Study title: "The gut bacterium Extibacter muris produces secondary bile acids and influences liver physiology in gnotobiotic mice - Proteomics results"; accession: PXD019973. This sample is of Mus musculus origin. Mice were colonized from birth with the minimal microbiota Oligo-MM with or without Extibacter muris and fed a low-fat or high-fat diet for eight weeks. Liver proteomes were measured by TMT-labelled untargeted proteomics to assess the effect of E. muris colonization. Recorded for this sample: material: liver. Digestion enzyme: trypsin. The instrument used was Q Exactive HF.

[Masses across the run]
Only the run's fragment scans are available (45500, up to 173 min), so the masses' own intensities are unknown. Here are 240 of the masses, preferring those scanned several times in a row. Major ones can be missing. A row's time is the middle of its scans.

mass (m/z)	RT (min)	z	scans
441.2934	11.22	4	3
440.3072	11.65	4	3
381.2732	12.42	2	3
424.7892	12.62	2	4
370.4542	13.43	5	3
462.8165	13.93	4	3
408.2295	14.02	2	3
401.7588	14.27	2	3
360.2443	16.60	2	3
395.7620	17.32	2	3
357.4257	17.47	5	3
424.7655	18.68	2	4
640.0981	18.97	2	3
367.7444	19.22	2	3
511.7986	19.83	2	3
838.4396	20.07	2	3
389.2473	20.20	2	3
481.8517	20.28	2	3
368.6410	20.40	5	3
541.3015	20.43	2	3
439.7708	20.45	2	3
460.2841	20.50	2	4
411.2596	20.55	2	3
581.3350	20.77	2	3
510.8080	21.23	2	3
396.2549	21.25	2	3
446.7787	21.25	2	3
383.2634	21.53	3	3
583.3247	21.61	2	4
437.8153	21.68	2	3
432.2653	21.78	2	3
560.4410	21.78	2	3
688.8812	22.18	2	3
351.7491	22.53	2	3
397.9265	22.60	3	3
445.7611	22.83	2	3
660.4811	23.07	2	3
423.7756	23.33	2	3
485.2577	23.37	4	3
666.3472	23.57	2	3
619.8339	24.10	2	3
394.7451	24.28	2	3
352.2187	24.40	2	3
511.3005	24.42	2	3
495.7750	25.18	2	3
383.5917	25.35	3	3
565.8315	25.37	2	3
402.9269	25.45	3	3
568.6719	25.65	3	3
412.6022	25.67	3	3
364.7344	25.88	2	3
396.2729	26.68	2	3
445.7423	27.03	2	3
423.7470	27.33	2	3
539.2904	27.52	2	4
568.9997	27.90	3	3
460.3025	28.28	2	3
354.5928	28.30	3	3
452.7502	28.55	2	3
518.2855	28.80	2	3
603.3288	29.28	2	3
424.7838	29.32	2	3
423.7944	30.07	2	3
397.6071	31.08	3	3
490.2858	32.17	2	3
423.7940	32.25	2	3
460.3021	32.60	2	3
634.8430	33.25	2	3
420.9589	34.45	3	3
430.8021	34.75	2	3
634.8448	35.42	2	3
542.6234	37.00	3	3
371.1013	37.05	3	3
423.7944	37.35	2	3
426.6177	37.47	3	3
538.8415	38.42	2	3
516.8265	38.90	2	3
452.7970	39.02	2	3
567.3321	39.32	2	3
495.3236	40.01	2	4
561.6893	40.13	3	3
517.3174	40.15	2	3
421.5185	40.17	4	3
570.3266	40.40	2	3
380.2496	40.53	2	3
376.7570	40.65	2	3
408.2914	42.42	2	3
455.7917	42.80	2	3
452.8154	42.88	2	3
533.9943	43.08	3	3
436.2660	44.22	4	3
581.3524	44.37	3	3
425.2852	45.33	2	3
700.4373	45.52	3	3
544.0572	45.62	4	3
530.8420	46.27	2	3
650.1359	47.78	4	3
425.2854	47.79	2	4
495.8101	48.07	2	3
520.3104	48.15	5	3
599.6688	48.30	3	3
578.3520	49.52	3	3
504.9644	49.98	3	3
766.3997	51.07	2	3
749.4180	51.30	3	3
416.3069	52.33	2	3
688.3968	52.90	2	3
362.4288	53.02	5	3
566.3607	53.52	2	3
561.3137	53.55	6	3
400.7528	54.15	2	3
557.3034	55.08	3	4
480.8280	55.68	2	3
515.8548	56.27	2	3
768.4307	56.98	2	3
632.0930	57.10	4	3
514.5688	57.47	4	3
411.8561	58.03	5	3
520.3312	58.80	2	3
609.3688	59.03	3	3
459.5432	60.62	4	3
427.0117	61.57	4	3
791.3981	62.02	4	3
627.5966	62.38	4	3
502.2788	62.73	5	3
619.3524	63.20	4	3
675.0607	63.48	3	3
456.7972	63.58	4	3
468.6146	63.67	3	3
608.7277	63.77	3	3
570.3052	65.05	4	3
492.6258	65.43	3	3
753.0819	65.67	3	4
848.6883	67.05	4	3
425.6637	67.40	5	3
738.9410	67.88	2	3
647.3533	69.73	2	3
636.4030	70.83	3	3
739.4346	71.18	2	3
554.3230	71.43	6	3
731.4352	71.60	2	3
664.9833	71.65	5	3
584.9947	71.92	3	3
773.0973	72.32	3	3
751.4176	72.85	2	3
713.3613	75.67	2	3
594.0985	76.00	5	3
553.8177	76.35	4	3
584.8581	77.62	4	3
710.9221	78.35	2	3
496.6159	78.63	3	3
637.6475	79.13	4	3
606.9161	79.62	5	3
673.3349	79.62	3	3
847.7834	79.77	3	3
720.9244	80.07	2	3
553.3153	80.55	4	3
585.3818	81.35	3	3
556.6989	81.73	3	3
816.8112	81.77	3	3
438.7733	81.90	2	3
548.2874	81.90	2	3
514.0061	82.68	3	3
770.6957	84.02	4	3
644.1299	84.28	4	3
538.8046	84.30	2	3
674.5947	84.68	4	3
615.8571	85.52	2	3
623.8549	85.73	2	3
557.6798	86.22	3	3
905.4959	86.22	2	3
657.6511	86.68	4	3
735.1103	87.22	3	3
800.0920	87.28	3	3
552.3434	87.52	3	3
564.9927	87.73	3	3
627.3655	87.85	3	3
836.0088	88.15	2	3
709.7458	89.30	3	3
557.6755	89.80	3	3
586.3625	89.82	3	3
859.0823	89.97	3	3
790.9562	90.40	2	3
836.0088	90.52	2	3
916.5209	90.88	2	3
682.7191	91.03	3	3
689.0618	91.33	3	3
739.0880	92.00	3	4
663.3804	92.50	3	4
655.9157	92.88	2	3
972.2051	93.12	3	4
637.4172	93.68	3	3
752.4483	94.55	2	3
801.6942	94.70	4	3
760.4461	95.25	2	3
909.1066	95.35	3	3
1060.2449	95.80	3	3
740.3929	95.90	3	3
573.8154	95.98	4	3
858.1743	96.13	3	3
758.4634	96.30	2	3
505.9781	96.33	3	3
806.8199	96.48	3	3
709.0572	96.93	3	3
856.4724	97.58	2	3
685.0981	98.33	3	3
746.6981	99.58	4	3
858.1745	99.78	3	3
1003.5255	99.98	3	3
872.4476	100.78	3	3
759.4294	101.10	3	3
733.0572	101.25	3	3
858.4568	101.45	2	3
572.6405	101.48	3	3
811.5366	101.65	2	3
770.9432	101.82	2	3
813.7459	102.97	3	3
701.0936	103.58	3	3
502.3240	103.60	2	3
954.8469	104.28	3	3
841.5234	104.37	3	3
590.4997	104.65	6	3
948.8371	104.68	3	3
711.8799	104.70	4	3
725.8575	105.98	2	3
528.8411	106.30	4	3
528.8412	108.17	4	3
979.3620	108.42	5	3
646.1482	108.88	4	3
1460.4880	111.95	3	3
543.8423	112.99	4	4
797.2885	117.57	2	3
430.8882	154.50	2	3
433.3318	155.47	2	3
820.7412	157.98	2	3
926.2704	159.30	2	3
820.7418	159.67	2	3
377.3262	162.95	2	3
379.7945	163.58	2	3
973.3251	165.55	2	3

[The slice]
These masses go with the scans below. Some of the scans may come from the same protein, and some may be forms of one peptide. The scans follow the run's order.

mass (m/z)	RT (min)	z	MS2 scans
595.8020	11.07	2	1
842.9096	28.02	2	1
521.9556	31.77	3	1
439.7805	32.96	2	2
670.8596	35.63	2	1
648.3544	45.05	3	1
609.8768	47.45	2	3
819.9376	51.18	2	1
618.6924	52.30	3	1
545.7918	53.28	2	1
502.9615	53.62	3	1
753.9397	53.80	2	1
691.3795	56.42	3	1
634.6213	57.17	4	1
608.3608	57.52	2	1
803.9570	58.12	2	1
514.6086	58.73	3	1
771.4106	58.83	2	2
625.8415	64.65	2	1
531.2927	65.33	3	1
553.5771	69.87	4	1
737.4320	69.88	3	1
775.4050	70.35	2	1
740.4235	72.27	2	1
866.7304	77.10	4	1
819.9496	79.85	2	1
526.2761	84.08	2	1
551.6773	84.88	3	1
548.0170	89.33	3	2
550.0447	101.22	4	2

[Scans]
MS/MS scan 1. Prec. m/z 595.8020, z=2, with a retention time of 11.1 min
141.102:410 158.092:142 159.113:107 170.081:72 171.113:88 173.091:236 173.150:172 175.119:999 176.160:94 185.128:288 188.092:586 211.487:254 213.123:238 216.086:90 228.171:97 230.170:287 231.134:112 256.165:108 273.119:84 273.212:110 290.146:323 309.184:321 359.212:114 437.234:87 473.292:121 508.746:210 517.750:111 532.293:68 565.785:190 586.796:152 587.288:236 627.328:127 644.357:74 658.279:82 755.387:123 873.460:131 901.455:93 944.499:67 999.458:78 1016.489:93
Annotated peaks:
175.12 → y1
290.15 → y2
230.17 → tag ion
587.29 → precursor-NH3++
508.75 → b6++
586.80 → precursor-H2O++
158.09 → y1-NH3
873.46 → a5
627.33 → b3-NH3
755.39 → b4-NH3
359.21 → b1
1016.49 → b6
901.46 → b5
273.12 → y2-NH3
658.28 → y5-H2O
999.46 → b6-NH3
644.36 → b3
Assignment: [+229.1629]-EREQEDR, probability 0.99

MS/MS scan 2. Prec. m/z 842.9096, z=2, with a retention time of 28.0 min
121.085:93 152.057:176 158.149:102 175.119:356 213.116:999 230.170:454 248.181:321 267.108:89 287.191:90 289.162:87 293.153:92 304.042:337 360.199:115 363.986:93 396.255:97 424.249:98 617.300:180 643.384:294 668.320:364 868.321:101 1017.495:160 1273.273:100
Annotated peaks:
230.17 → tag ion
668.32 → b4
175.12 → y1
617.30 → y5
1017.50 → y9
360.20 → y3
424.25 → b2
396.26 → a2
287.19 → b1
289.16 → y2
Assignment: [+229.1629]-GHEDTIADQEANR, probability 0.99

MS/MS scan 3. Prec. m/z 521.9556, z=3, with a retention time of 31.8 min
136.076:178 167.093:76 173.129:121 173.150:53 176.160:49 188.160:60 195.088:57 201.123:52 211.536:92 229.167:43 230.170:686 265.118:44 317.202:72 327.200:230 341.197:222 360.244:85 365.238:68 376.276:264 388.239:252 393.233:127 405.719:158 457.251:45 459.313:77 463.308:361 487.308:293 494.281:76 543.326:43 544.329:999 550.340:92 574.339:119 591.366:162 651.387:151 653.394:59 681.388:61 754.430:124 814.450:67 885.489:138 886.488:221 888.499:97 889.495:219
Annotated peaks:
544.33 → b4
230.17 → tag ion
463.31 → y2
487.31 → b3
376.28 → y1
388.24 → b2
341.20 → b5++
136.08 → Imm-Y
591.37 → y3
405.72 → b6++
754.43 → y4
574.34 → y3-NH3
360.24 → a2
459.31 → a3
167.09 → int. GH-CO
317.20 → b1
681.39 → b5
653.39 → a5
195.09 → int. GH
Assignment: [+229.1629]-SAVGHEYQSK[+229.1629], probability 0.99

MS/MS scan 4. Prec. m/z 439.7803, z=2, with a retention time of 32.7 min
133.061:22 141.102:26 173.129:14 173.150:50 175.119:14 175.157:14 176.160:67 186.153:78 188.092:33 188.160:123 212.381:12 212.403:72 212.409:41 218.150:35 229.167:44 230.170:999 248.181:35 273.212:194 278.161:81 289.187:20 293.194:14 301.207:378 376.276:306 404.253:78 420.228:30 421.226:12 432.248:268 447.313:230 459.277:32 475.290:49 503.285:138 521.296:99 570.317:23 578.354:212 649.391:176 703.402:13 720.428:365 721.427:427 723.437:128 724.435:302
Annotated peaks: no assignments
Assignment: no reliable match

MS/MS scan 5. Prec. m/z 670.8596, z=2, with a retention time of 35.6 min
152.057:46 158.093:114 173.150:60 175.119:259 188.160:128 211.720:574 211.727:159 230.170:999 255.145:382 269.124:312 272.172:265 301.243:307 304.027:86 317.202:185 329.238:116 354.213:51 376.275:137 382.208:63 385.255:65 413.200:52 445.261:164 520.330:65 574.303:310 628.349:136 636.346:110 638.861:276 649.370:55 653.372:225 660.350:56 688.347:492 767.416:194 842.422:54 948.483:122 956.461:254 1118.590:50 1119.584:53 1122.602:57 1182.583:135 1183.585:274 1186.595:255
Annotated peaks:
230.17 → tag ion
688.35 → b4
255.15 → y2-NH3
269.12 → int. NPG
574.30 → b3
272.17 → y2
175.12 → y1
956.46 → b7
653.37 → y6
767.42 → y7
317.20 → b1
445.26 → b2
158.09 → y1-NH3
636.35 → y6-NH3
385.26 → y3
382.21 → int. PGNL
660.35 → a4
842.42 → b6
Assignment: [+229.1629]-SQENPGNLPR, probability 0.99

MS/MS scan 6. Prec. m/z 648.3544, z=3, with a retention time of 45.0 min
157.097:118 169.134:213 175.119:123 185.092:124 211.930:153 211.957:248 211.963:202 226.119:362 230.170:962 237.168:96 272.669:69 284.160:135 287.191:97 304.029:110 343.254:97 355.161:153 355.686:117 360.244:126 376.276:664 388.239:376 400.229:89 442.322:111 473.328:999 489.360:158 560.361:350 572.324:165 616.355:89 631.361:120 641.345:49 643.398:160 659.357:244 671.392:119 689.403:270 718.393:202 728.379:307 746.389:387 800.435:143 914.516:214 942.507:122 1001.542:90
Annotated peaks:
473.33 → y2
230.17 → tag ion
376.28 → y1
746.39 → b6
388.24 → b2
226.12 → int. PQ
560.36 → y3
728.38 → b6-H2O
689.40 → y4
659.36 → b5
914.52 → y6
718.39 → a6
572.32 → b4
355.16 → int. PQE
800.44 → y5-NH3
284.16 → int. SPV
360.24 → a2
185.09 → int. PS
942.51 → b8
631.36 → a5
671.39 → y4-H2O
157.10 → int. PS-CO
287.19 → b1
237.17 → y2++
1001.54 → y7
400.23 → y5-H2O++
641.35 → b5-H2O
Assignment: [+229.1629]-GTPSSSPVSPQESPK[+229.1629], probability 0.99

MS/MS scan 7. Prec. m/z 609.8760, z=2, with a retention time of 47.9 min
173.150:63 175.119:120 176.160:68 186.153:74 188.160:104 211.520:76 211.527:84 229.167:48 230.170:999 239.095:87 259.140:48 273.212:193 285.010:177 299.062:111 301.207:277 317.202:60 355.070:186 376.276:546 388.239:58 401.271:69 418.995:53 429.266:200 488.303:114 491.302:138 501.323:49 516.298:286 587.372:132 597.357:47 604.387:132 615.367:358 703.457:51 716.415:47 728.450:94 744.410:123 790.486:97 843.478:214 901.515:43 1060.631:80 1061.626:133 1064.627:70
Annotated peaks:
230.17 → tag ion
376.28 → y1
615.37 → b4
516.30 → b3
301.21 → b1
843.48 → b6
429.27 → b2
273.21 → a1
491.30 → y2
587.37 → a4
604.39 → y3
488.30 → a3
790.49 → y5
728.45 → b5
401.27 → a2
703.46 → y4
597.36 → b4-H2O
901.52 → y6-NH3
Assignment: [+229.1629]-AQSVIDK[+229.1629], probability 0.99

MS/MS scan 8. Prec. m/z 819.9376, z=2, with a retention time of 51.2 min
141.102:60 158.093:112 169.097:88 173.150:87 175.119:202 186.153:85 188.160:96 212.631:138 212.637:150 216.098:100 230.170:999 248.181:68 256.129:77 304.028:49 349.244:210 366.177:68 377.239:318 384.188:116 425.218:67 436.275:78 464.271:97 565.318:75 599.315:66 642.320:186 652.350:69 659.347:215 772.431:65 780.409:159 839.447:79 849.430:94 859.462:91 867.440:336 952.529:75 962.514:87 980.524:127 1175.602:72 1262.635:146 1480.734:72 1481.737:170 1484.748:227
Annotated peaks:
230.17 → tag ion
867.44 → b6
377.24 → b1
659.35 → y6
349.24 → a1
175.12 → y1
642.32 → y6-NH3
780.41 → b5
1262.64 → y12
980.52 → b7
384.19 → int. PASQ
158.09 → y1-NH3
216.10 → int. SQ
464.27 → b2
849.43 → b6-H2O
859.46 → y8
169.10 → int. PA
962.51 → b7-H2O
839.45 → a6
436.28 → a2
256.13 → int. PAS
952.53 → a7
565.32 → b3
1175.60 → y11
652.35 → b4
772.43 → y7
141.10 → int. PA-CO
Assignment: [+229.1629]-FSTSQSLPASQTR, probability 0.99

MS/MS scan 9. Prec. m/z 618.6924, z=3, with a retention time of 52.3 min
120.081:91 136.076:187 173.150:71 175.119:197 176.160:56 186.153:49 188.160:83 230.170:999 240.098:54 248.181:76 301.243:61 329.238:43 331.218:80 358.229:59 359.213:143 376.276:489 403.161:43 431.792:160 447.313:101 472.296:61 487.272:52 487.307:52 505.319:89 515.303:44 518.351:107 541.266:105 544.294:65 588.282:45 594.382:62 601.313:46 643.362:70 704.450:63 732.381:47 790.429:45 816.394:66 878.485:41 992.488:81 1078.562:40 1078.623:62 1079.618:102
Annotated peaks:
230.17 → tag ion
376.28 → y1
431.79 → y3++
120.08 → Imm-F
505.32 → y2
992.49 → b8
301.24 → a1
487.31 → a3
515.30 → b3
329.24 → b1
Assignment: [+229.1629]-VGEFSGAN[+0.9840]K[+229.1629]EK[+229.1629], probability 0.90

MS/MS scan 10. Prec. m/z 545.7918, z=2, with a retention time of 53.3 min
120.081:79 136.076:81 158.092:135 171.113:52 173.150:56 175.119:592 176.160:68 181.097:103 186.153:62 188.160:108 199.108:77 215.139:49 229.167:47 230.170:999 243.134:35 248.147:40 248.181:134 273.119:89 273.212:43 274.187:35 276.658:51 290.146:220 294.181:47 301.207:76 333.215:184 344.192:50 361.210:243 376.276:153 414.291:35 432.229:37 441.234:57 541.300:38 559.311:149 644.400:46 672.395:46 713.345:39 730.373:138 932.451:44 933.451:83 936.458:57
Annotated peaks:
230.17 → tag ion
175.12 → y1
361.21 → b1
290.15 → y2
333.22 → a1
559.31 → b3
730.37 → y6
158.09 → y1-NH3
181.10 → int. PT-H2O
273.12 → y2-NH3
199.11 → int. PT
441.23 → int. PTLE
171.11 → int. PT-CO
215.14 → int. TL
672.40 → b4
644.40 → a4
713.35 → y6-NH3
541.30 → b3-H2O
243.13 → int. LE
Assignment: [+229.1629]-MPTLEDR, probability 0.99

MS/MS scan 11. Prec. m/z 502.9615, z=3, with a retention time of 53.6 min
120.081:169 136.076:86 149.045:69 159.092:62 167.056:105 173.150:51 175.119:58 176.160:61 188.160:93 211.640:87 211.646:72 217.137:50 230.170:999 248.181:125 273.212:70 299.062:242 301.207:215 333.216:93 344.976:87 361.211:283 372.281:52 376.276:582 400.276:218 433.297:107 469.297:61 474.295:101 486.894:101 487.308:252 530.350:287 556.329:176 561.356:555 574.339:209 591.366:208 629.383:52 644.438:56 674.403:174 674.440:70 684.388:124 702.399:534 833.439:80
Annotated peaks:
230.17 → tag ion
376.28 → y1
561.36 → y3
702.40 → b5
487.31 → b3
400.28 → b2
301.21 → b1
574.34 → b4
556.33 → b4-H2O
674.40 → a5
684.39 → b5-H2O
833.44 → b6
674.44 → y4
273.21 → a1
469.30 → b3-H2O
372.28 → a2
Assignment: [+229.1629]-AVSSQMIGQK[+229.1629], probability 0.99

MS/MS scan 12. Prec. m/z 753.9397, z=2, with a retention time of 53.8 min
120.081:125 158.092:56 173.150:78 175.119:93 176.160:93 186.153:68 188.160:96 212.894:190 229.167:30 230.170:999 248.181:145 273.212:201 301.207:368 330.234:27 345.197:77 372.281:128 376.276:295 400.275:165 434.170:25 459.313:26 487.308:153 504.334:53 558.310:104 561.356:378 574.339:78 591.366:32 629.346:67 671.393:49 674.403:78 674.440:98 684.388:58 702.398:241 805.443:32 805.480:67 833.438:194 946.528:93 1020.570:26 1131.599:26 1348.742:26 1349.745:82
The same neutral mass as scan 11, at another charge and at about the same time. Recurring here: that scan's b2, b3, b4, b5, b6, y1, y3 and y4.
Annotated peaks:
230.17 → tag ion
561.36 → y3
301.21 → b1
376.28 → y1
702.40 → b5
273.21 → a1
833.44 → b6
400.28 → b2
487.31 → b3
372.28 → a2
674.44 → y4
946.53 → b7
574.34 → b4
674.40 → a5
805.48 → y5
684.39 → b5-H2O
504.33 → y2
805.44 → a6
1020.57 → y7
1131.60 → b9
459.31 → a3
434.17 → int. SSQM
Assignment: [+229.1629]-AVSSQMIGQK[+229.1629], probability 0.99

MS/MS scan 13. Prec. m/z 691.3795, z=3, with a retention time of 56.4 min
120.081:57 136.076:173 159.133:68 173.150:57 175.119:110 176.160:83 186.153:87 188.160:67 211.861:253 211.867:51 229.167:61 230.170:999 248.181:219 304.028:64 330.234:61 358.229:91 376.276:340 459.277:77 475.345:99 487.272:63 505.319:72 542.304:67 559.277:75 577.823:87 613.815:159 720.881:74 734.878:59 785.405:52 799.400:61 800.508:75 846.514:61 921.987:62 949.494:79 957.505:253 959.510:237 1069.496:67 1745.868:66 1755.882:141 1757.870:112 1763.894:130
Annotated peaks: no assignments
Assignment: unknown

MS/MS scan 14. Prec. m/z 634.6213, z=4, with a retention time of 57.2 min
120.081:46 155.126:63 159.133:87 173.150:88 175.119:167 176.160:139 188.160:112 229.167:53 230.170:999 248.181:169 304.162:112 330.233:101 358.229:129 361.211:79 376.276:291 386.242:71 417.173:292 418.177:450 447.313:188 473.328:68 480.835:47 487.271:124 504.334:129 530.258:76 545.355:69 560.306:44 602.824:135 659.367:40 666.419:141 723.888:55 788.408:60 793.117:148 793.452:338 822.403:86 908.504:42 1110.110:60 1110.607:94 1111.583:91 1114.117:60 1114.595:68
Annotated peaks:
230.17 → tag ion
376.28 → y1
666.42 → y7++
602.82 → b6++
358.23 → b1
504.33 → y2
487.27 → b2
330.23 → a1
545.36 → y5++
788.41 → b9++
723.89 → b8++
480.84 → y4++
659.37 → b7++
Assignment: [+229.1629]-QEMNK[+229.1629]DLEEVK[+229.1629]QK[+229.1629], probability 0.99

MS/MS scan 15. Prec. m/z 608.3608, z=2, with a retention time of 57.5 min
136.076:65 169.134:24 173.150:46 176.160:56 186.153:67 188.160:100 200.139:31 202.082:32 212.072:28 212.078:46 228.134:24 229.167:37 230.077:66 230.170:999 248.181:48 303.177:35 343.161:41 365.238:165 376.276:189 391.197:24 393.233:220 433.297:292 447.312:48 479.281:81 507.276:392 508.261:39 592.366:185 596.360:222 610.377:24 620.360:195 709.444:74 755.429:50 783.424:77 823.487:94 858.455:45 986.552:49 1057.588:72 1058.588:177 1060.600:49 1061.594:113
Annotated peaks: no assignments
Assignment: unknown

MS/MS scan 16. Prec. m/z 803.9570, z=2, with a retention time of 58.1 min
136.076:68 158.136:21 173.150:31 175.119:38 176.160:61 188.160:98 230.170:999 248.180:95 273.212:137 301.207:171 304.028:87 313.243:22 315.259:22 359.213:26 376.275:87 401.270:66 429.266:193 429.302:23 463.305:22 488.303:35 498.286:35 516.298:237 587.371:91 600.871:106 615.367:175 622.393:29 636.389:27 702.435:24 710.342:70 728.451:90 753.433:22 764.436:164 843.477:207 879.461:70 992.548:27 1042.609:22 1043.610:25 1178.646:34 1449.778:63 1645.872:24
Relative to scan 7, the neutral mass is about 388.16 Da heavier. The peaks in common include that scan's b1, b2, b3, b4, b5 and b6. Moved by the same mass: that scan's y1 to 764.44 (y5 here), y2 to 879.46 (y6 here), y3 to 992.55 (y7 here), y5 to 1178.65 (y9 here).
Annotated peaks:
230.17 → tag ion
516.30 → b3
843.48 → b6
429.27 → b2
615.37 → b4
301.21 → b1
764.44 → y5
273.21 → a1
600.87 → b7++
587.37 → a4
728.45 → b5
879.46 → y6
401.27 → a2
498.29 → b3-H2O
488.30 → a3
1178.65 → y9
636.39 → b8++
992.55 → y7
429.30 → int. K[+229.1629]A
Assignment: [+229.1629]-AQSVIDK[+229.1629]ASET, probability 0.99

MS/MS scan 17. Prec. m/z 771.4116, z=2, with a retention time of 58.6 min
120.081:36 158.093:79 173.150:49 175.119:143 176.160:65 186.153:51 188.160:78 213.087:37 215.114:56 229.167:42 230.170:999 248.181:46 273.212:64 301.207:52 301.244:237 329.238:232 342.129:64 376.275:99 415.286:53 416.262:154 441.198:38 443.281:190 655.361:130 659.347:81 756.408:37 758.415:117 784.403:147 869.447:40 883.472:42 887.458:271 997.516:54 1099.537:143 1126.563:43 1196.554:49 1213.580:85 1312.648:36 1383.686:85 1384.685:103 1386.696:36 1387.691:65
Annotated peaks:
230.17 → tag ion
887.46 → y9
301.24 → a1
329.24 → b1
443.28 → b2
416.26 → y4
784.40 → b5
1099.54 → y11
175.12 → y1
655.36 → b4
758.42 → y8
1213.58 → y12
659.35 → y7
158.09 → y1-NH3
342.13 → int. PDE
215.11 → y2-NH3
997.52 → b8
415.29 → a2
1196.55 → y12-NH3
1126.56 → b9
883.47 → b6
869.45 → y9-H2O
441.20 → int. PDEV
756.41 → a5
213.09 → int. PD
Assignment: [+229.1629]-VNPDEVGGEALGR, probability 0.99

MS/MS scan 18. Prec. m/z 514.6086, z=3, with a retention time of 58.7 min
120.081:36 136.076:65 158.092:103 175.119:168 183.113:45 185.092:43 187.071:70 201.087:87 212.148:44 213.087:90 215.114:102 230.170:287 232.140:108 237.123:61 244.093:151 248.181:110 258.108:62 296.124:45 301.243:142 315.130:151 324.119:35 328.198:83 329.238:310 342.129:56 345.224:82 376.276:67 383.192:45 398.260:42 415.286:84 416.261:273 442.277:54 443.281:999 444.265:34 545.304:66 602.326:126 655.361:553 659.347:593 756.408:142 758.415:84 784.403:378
The same neutral mass as scan 17, in a different charge state and at about the same time. Shared peaks include that scan's b1, b2, b4, b5, y1, y4, y7 and y8.
Annotated peaks:
443.28 → b2
659.35 → y7
655.36 → b4
784.40 → b5
329.24 → b1
230.17 → tag ion
416.26 → y4
175.12 → y1
244.09 → int. GGE
315.13 → int. GGEA
756.41 → a5
301.24 → a1
602.33 → y6
232.14 → y2
158.09 → y1-NH3
215.11 → y2-NH3
213.09 → int. PD
201.09 → int. EA
758.42 → y8
415.29 → a2
328.20 → y3-NH3
345.22 → y3
187.07 → int. GE
545.30 → y5
258.11 → int. GEA
342.13 → int. PDE
185.09 → int. PD-CO
324.12 → int. PDE-H2O
Assignment: [+229.1629]-VNPDEVGGEALGR, probability 0.99

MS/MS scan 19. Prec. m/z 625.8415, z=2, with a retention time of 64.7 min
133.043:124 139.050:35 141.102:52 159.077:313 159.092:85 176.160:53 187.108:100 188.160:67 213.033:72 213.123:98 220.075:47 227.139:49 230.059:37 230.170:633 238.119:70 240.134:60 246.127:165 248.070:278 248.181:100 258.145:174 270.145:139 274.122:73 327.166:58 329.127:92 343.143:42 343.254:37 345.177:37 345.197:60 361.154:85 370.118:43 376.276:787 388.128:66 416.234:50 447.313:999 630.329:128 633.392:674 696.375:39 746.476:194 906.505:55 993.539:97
Annotated peaks:
447.31 → y2
376.28 → y1
633.39 → y3
230.17 → tag ion
159.08 → b2
248.07 → int. SC[+57.0215]
746.48 → y4
258.15 → b3
246.13 → int. C[+57.0215]L-CO
133.04 → Imm-C(cam)
187.11 → int. VS
993.54 → y6
159.09 → Imm-W
361.15 → int. SC[+57.0215]L
274.12 → int. C[+57.0215]L
240.13 → b3-H2O
327.17 → b4-H2O
906.51 → y5
220.08 → int. SC[+57.0215]-CO
343.14 → int. SC[+57.0215]L-H2O
230.06 → int. SC[+57.0215]-H2O
345.18 → b4
Assignment: SAVSC[+57.0215]LWAK[+229.1629], probability 0.99

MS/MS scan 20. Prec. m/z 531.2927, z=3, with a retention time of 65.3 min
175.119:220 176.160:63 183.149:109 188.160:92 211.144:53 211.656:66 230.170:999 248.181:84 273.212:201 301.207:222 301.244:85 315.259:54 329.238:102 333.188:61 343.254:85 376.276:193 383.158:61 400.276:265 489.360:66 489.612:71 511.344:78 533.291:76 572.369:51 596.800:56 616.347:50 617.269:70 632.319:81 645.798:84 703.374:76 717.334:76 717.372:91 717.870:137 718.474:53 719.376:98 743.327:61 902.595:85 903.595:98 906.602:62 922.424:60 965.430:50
Annotated peaks:
230.17 → tag ion
400.28 → b2
175.12 → y1
329.24 → b1
301.24 → a1
632.32 → y12++
703.37 → y6
333.19 → y3
596.80 → y11++
965.43 → y9-NH3
Assignment: [+229.1629]-VAPLGAELQESAR with a sodium ion in place of a proton (+21.982 Da); the site is not settled, probability 0.40; other, probability 0.60

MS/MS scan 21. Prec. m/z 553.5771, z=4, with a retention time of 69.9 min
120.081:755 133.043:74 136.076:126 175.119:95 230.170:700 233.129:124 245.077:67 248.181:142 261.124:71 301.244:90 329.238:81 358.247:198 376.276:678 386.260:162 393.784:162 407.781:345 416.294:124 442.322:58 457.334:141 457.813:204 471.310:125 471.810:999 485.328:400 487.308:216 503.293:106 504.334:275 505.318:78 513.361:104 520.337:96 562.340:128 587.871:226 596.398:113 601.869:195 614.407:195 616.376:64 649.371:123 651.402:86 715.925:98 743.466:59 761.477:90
Annotated peaks:
471.81 → b4++
120.08 → Imm-F
230.17 → tag ion
376.28 → y1
407.78 → b3++
504.33 → y2
487.31 → y2-NH3
358.25 → b2++
601.87 → b6++
457.33 → int. K[+229.1629]V
136.08 → Imm-Y
233.13 → int. PY-CO
715.93 → b8++
520.34 → b5++
651.40 → y3
261.12 → int. PY
245.08 → int. DE
Assignment: [+229.1629]-QK[+229.1629]VQPYLDEFQK[+229.1629] at M+1, probability 0.99

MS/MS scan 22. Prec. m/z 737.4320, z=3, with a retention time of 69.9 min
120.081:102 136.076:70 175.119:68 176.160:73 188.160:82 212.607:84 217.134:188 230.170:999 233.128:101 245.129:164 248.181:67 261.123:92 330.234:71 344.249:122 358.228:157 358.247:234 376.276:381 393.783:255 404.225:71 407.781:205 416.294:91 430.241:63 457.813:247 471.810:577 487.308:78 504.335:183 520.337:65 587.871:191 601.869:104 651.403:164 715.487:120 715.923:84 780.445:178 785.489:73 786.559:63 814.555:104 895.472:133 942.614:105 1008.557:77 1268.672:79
Annotated peaks:
230.17 → tag ion
471.81 → b4++
376.28 → y1
358.25 → b2++
407.78 → b3++
504.34 → y2
780.45 → y4
651.40 → y3
358.23 → b1
895.47 → y5
715.49 → b2
942.61 → b4
601.87 → b6++
814.56 → b3
120.08 → Imm-F
233.13 → int. PY-CO
261.12 → int. PY
715.92 → b8++
1268.67 → y8
487.31 → y2-NH3
1008.56 → y6
330.23 → a1
136.08 → Imm-Y
520.34 → b5++
786.56 → a3
Assignment: [+229.1629]-QK[+229.1629]VQPYLDEFQK[+229.1629], probability 0.99

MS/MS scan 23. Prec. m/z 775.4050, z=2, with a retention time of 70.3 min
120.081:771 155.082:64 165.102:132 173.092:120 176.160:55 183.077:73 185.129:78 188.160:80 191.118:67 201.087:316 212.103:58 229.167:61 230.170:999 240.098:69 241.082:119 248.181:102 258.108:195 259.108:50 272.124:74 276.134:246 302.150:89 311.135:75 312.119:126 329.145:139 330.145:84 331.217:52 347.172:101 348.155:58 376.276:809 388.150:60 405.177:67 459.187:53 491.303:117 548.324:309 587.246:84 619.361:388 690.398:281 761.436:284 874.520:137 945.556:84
Annotated peaks:
230.17 → tag ion
376.28 → y1
120.08 → Imm-F
619.36 → y4
201.09 → b2
548.32 → y3
761.44 → y6
690.40 → y5
276.13 → int. FQ
258.11 → int. QE
329.15 → int. QEA
874.52 → y7
173.09 → a2
491.30 → y2
347.17 → int. AFQ
587.25 → b5-H2O
945.56 → y8
330.15 → b3-H2O
185.13 → int. AL
311.14 → int. QEA-H2O
183.08 → b2-H2O
240.10 → int. QE-H2O
405.18 → int. FQE
348.16 → b3
459.19 → b4-NH3
Assignment: EAFQEALAAAGDK[+229.1629], probability 0.99

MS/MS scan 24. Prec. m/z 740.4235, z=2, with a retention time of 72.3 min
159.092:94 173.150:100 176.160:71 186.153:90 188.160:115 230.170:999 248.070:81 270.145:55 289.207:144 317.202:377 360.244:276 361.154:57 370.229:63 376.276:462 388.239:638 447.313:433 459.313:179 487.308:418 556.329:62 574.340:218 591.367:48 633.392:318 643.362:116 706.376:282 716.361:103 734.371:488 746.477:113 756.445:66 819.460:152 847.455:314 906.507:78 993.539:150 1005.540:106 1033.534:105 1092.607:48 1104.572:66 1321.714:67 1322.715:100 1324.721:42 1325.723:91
Relative to scan 19, this peptide measures about 229.16 Da heavier. Recurring here: that scan's y1, y2, y3, y4, y5 and y6. Shifted by that mass: that scan's b2 to 388.24, b3 to 487.31, b4 to 574.34.
Annotated peaks:
230.17 → tag ion
388.24 → b2
734.37 → b5
376.28 → y1
447.31 → y2
487.31 → b3
317.20 → b1
633.39 → y3
847.46 → b6
706.38 → a5
360.24 → a2
574.34 → b4
459.31 → a3
819.46 → a6
993.54 → y6
289.21 → a1
746.48 → y4
1005.54 → a7
1033.53 → b7
716.36 → b5-H2O
159.09 → Imm-W
248.07 → int. SC[+57.0215]
906.51 → y5
1104.57 → b8
370.23 → b2-H2O
556.33 → b4-H2O
361.15 → int. SC[+57.0215]L
1092.61 → y7
Assignment: [+229.1629]-SAVSC[+57.0215]LWAK[+229.1629], probability 0.99

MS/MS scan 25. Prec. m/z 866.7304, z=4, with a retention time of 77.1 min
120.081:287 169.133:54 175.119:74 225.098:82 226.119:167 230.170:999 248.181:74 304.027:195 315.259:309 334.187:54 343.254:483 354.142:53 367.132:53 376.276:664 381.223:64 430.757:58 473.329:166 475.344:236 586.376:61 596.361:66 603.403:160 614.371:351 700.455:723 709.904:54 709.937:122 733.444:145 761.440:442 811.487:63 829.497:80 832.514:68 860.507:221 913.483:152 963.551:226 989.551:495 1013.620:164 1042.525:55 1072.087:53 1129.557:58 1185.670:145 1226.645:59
Annotated peaks:
230.17 → tag ion
700.46 → y4
376.28 → y1
989.55 → b7
343.25 → b1
761.44 → b5
614.37 → b4
315.26 → a1
120.08 → Imm-F
475.34 → y2
963.55 → y13++
860.51 → b6
226.12 → int. PQ
1013.62 → y7
603.40 → y3
913.48 → int. PVK[+229.1629]DED
1185.67 → b9
733.44 → a5
225.10 → int. HS
829.50 → y5
832.51 → a6
596.36 → b4-H2O
811.49 → y5-H2O
586.38 → y3-NH3
334.19 → int. PVH
354.14 → int. HSE
Assignment: [+229.1629]-LPSSFVEPVHSEPVK[+229.1629]DEDALEPQVK[+229.1629], probability 0.99

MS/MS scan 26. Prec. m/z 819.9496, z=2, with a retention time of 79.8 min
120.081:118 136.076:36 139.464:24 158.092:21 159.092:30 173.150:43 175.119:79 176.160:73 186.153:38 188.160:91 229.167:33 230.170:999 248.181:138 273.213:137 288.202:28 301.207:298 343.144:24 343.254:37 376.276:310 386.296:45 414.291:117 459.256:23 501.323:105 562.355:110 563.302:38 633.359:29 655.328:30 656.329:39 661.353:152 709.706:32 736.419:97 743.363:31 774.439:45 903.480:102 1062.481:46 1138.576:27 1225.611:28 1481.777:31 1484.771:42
Annotated peaks:
230.17 → tag ion
376.28 → y1
301.21 → b1
661.35 → b4
273.21 → a1
414.29 → b2
562.36 → y2
501.32 → b3
903.48 → b6
736.42 → y4
386.30 → a2
774.44 → b5
159.09 → Imm-W
633.36 → a4
1225.61 → y8
1138.58 → y7
Assignment: [+229.1629]-ALSC[+57.0215]LESSWK[+229.1629], probability 0.99

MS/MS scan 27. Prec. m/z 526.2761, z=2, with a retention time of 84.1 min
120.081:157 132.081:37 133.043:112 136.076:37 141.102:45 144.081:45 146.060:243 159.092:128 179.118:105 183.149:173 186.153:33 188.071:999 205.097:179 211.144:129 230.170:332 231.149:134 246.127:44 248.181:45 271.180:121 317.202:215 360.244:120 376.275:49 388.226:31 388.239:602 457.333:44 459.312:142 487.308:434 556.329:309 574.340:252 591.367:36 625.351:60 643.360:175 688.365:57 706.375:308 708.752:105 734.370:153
Against scan 24, the neutral mass is about 428.29 Da lighter. The peaks in common include that scan's b1, b2, b3, b4 and b5. Shifted by that mass: scan 24's y3 to 205.10 (y1 here).
Annotated peaks:
388.24 → b2
487.31 → b3
230.17 → tag ion
556.33 → b4-H2O
706.38 → a5
574.34 → b4
317.20 → b1
205.10 → y1
734.37 → b5
459.31 → a3
159.09 → Imm-W
360.24 → a2
133.04 → Imm-C(cam)
Assignment: [+229.1629]-SAVSC[+57.0215]LW, probability 0.99

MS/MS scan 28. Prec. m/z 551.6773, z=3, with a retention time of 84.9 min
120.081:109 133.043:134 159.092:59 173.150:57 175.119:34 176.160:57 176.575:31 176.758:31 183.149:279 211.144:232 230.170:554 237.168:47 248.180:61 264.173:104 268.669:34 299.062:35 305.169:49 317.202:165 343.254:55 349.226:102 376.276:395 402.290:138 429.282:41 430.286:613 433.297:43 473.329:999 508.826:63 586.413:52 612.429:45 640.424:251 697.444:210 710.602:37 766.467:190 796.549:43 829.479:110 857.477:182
Annotated peaks:
473.33 → y2
430.29 → b2
230.17 → tag ion
376.28 → y1
183.15 → int. IP-CO
640.42 → b4
211.14 → int. IP
697.44 → b5
857.48 → b6
317.20 → b1
402.29 → a2
133.04 → Imm-C(cam)
829.48 → a6
586.41 → y3
237.17 → y2++
612.43 → a4
796.55 → y5
Assignment: [+229.1629]-SIPLGC[+57.0215]PLLPK[+229.1629], probability 0.99

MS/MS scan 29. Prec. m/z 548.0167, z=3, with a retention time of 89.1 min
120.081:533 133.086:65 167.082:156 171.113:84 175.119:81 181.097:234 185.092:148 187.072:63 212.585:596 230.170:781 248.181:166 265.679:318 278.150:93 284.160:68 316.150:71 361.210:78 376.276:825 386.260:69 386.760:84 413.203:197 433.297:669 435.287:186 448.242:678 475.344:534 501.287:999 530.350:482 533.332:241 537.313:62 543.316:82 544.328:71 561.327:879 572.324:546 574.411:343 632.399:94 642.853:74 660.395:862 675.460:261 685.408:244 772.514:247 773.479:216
Annotated peaks:
561.33 → b3
660.40 → b4
376.28 → y1
230.17 → tag ion
448.24 → b2
475.34 → y2
574.41 → y3
675.46 → y4
772.51 → y5
533.33 → a3
773.48 → b5
435.29 → y6++
632.40 → a4
386.76 → y5++
543.32 → b3-H2O
361.21 → b1
Assignment: [+229.1629]-MSLVLPPTVVK[+229.1629], probability 0.99
Likely interfering peptide: [+229.1629]-VGDAIPSVEVFEGEPGK[+229.1629], 4+, precursor 547.80. Ions: b2 386.26, y2 433.30, b3 501.29, y3 530.35, b4 572.32, b5 685.41

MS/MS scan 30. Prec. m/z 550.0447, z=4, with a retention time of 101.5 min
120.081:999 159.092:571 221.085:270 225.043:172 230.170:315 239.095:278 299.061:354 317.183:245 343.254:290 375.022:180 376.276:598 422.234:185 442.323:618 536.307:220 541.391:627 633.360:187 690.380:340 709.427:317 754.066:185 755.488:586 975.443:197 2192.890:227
Annotated peaks:
120.08 → Imm-F
541.39 → b3
442.32 → b2
376.28 → y1
755.49 → b5
159.09 → Imm-W
690.38 → y4
230.17 → tag ion
343.25 → b1
317.18 → y3++
536.31 → y2
633.36 → y3
Assignment: [+229.1629]-LVVVDFSATWC[+57.0215]GPC[+57.0215]K[+229.1629], probability 0.99

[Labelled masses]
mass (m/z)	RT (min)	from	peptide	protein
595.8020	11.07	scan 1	[+229.1629]-EREQEDR	Cttn
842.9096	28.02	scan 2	[+229.1629]-GHEDTIADQEANR	Saa1
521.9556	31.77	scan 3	[+229.1629]-SAVGHEYQSK[+229.1629]	Cttn
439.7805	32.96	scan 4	unlabelled	-
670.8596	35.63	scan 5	[+229.1629]-SQENPGNLPR	Fam234a
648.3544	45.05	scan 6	[+229.1629]-GTPSSSPVSPQESPK[+229.1629]	Sorbs1
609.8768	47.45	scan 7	[+229.1629]-AQSVIDK[+229.1629]	a variant or close relative of Apoa1
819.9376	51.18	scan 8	[+229.1629]-FSTSQSLPASQTR	Mug1
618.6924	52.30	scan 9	[+229.1629]-VGEFSGAN[+0.9840]K[+229.1629]EK[+229.1629]	Txn
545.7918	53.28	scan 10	[+229.1629]-MPTLEDR	Cyp2f2
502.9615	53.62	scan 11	[+229.1629]-AVSSQMIGQK[+229.1629]	Sucla2
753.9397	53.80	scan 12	[+229.1629]-AVSSQMIGQK[+229.1629]	Sucla2
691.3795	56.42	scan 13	unlabelled	-
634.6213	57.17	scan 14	[+229.1629]-QEMNK[+229.1629]DLEEVK[+229.1629]QK[+229.1629]	Apoa1
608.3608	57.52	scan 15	unlabelled	-
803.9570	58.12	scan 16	[+229.1629]-AQSVIDK[+229.1629]ASET	a variant or close relative of Apoa1
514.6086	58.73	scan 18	[+229.1629]-VNPDEVGGEALGR	Hbb-b2 (or a close relative)
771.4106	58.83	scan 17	[+229.1629]-VNPDEVGGEALGR	Hbb-b2 (or a close relative)
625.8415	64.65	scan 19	SAVSC[+57.0215]LWAK[+229.1629]	Hbb-b2 (or a close relative)
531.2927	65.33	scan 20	[+229.1629]-VAPLGAELQESAR with a sodium ion in place of a proton (+21.982 Da) (unlocalised) (only a guess)	Apoa1, if the peptide is right
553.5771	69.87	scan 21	[+229.1629]-QK[+229.1629]VQPYLDEFQK[+229.1629] at M+1	Apoa1
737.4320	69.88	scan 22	[+229.1629]-QK[+229.1629]VQPYLDEFQK[+229.1629]	Apoa1
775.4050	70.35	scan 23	EAFQEALAAAGDK[+229.1629]	Txn
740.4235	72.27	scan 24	[+229.1629]-SAVSC[+57.0215]LWAK[+229.1629]	Hbb-b2 (or a close relative)
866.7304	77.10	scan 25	[+229.1629]-LPSSFVEPVHSEPVK[+229.1629]DEDALEPQVK[+229.1629]	Akap1
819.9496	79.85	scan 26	[+229.1629]-ALSC[+57.0215]LESSWK[+229.1629]	Mug1 (or a close relative)
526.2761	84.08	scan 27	[+229.1629]-SAVSC[+57.0215]LW	Hbb-b2 (or a close relative)
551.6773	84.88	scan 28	[+229.1629]-SIPLGC[+57.0215]PLLPK[+229.1629]	Akap1
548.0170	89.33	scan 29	[+229.1629]-MSLVLPPTVVK[+229.1629]	Mug1 (or a close relative)
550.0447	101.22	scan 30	[+229.1629]-LVVVDFSATWC[+57.0215]GPC[+57.0215]K[+229.1629]	Txn

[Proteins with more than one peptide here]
- Scans 1 and 3: 2 peptides of Src substrate cortactin (Cttn, Q60598). These scans cover residues 98-107 and 360-366 of its 546 residues.
- Scans 7, 14, 16, 21 and 22: 4 peptides of Apolipoprotein A-I (Apoa1, Q00623) or of its close relatives. Scan 20 may belong here too.
- Scans 8, 26 and 29: 3 peptides of Murinoglobulin-1 (Mug1, P28665). These scans cover residues 564-576, 933-943 and 1126-1135 of its 1476 residues. 2 of the peptides could also come from a close relative.
- Scans 9, 23 and 30: 3 peptides of Thioredoxin (Txn, P10639). These scans cover residues 9-36 and 86-96 of its 105 residues.
- Scans 17, 18, 19, 24 and 27: 3 peptides of Hemoglobin subunit beta-2 (Hbb-b2, P02089). These scans cover residues 10-31 of its 147 residues.
- Scans 25 and 28: 2 peptides of A-kinase anchor protein 1, mitochondrial (Akap1, O08715). These scans cover residues 138-148 and 256-280 of its 857 residues.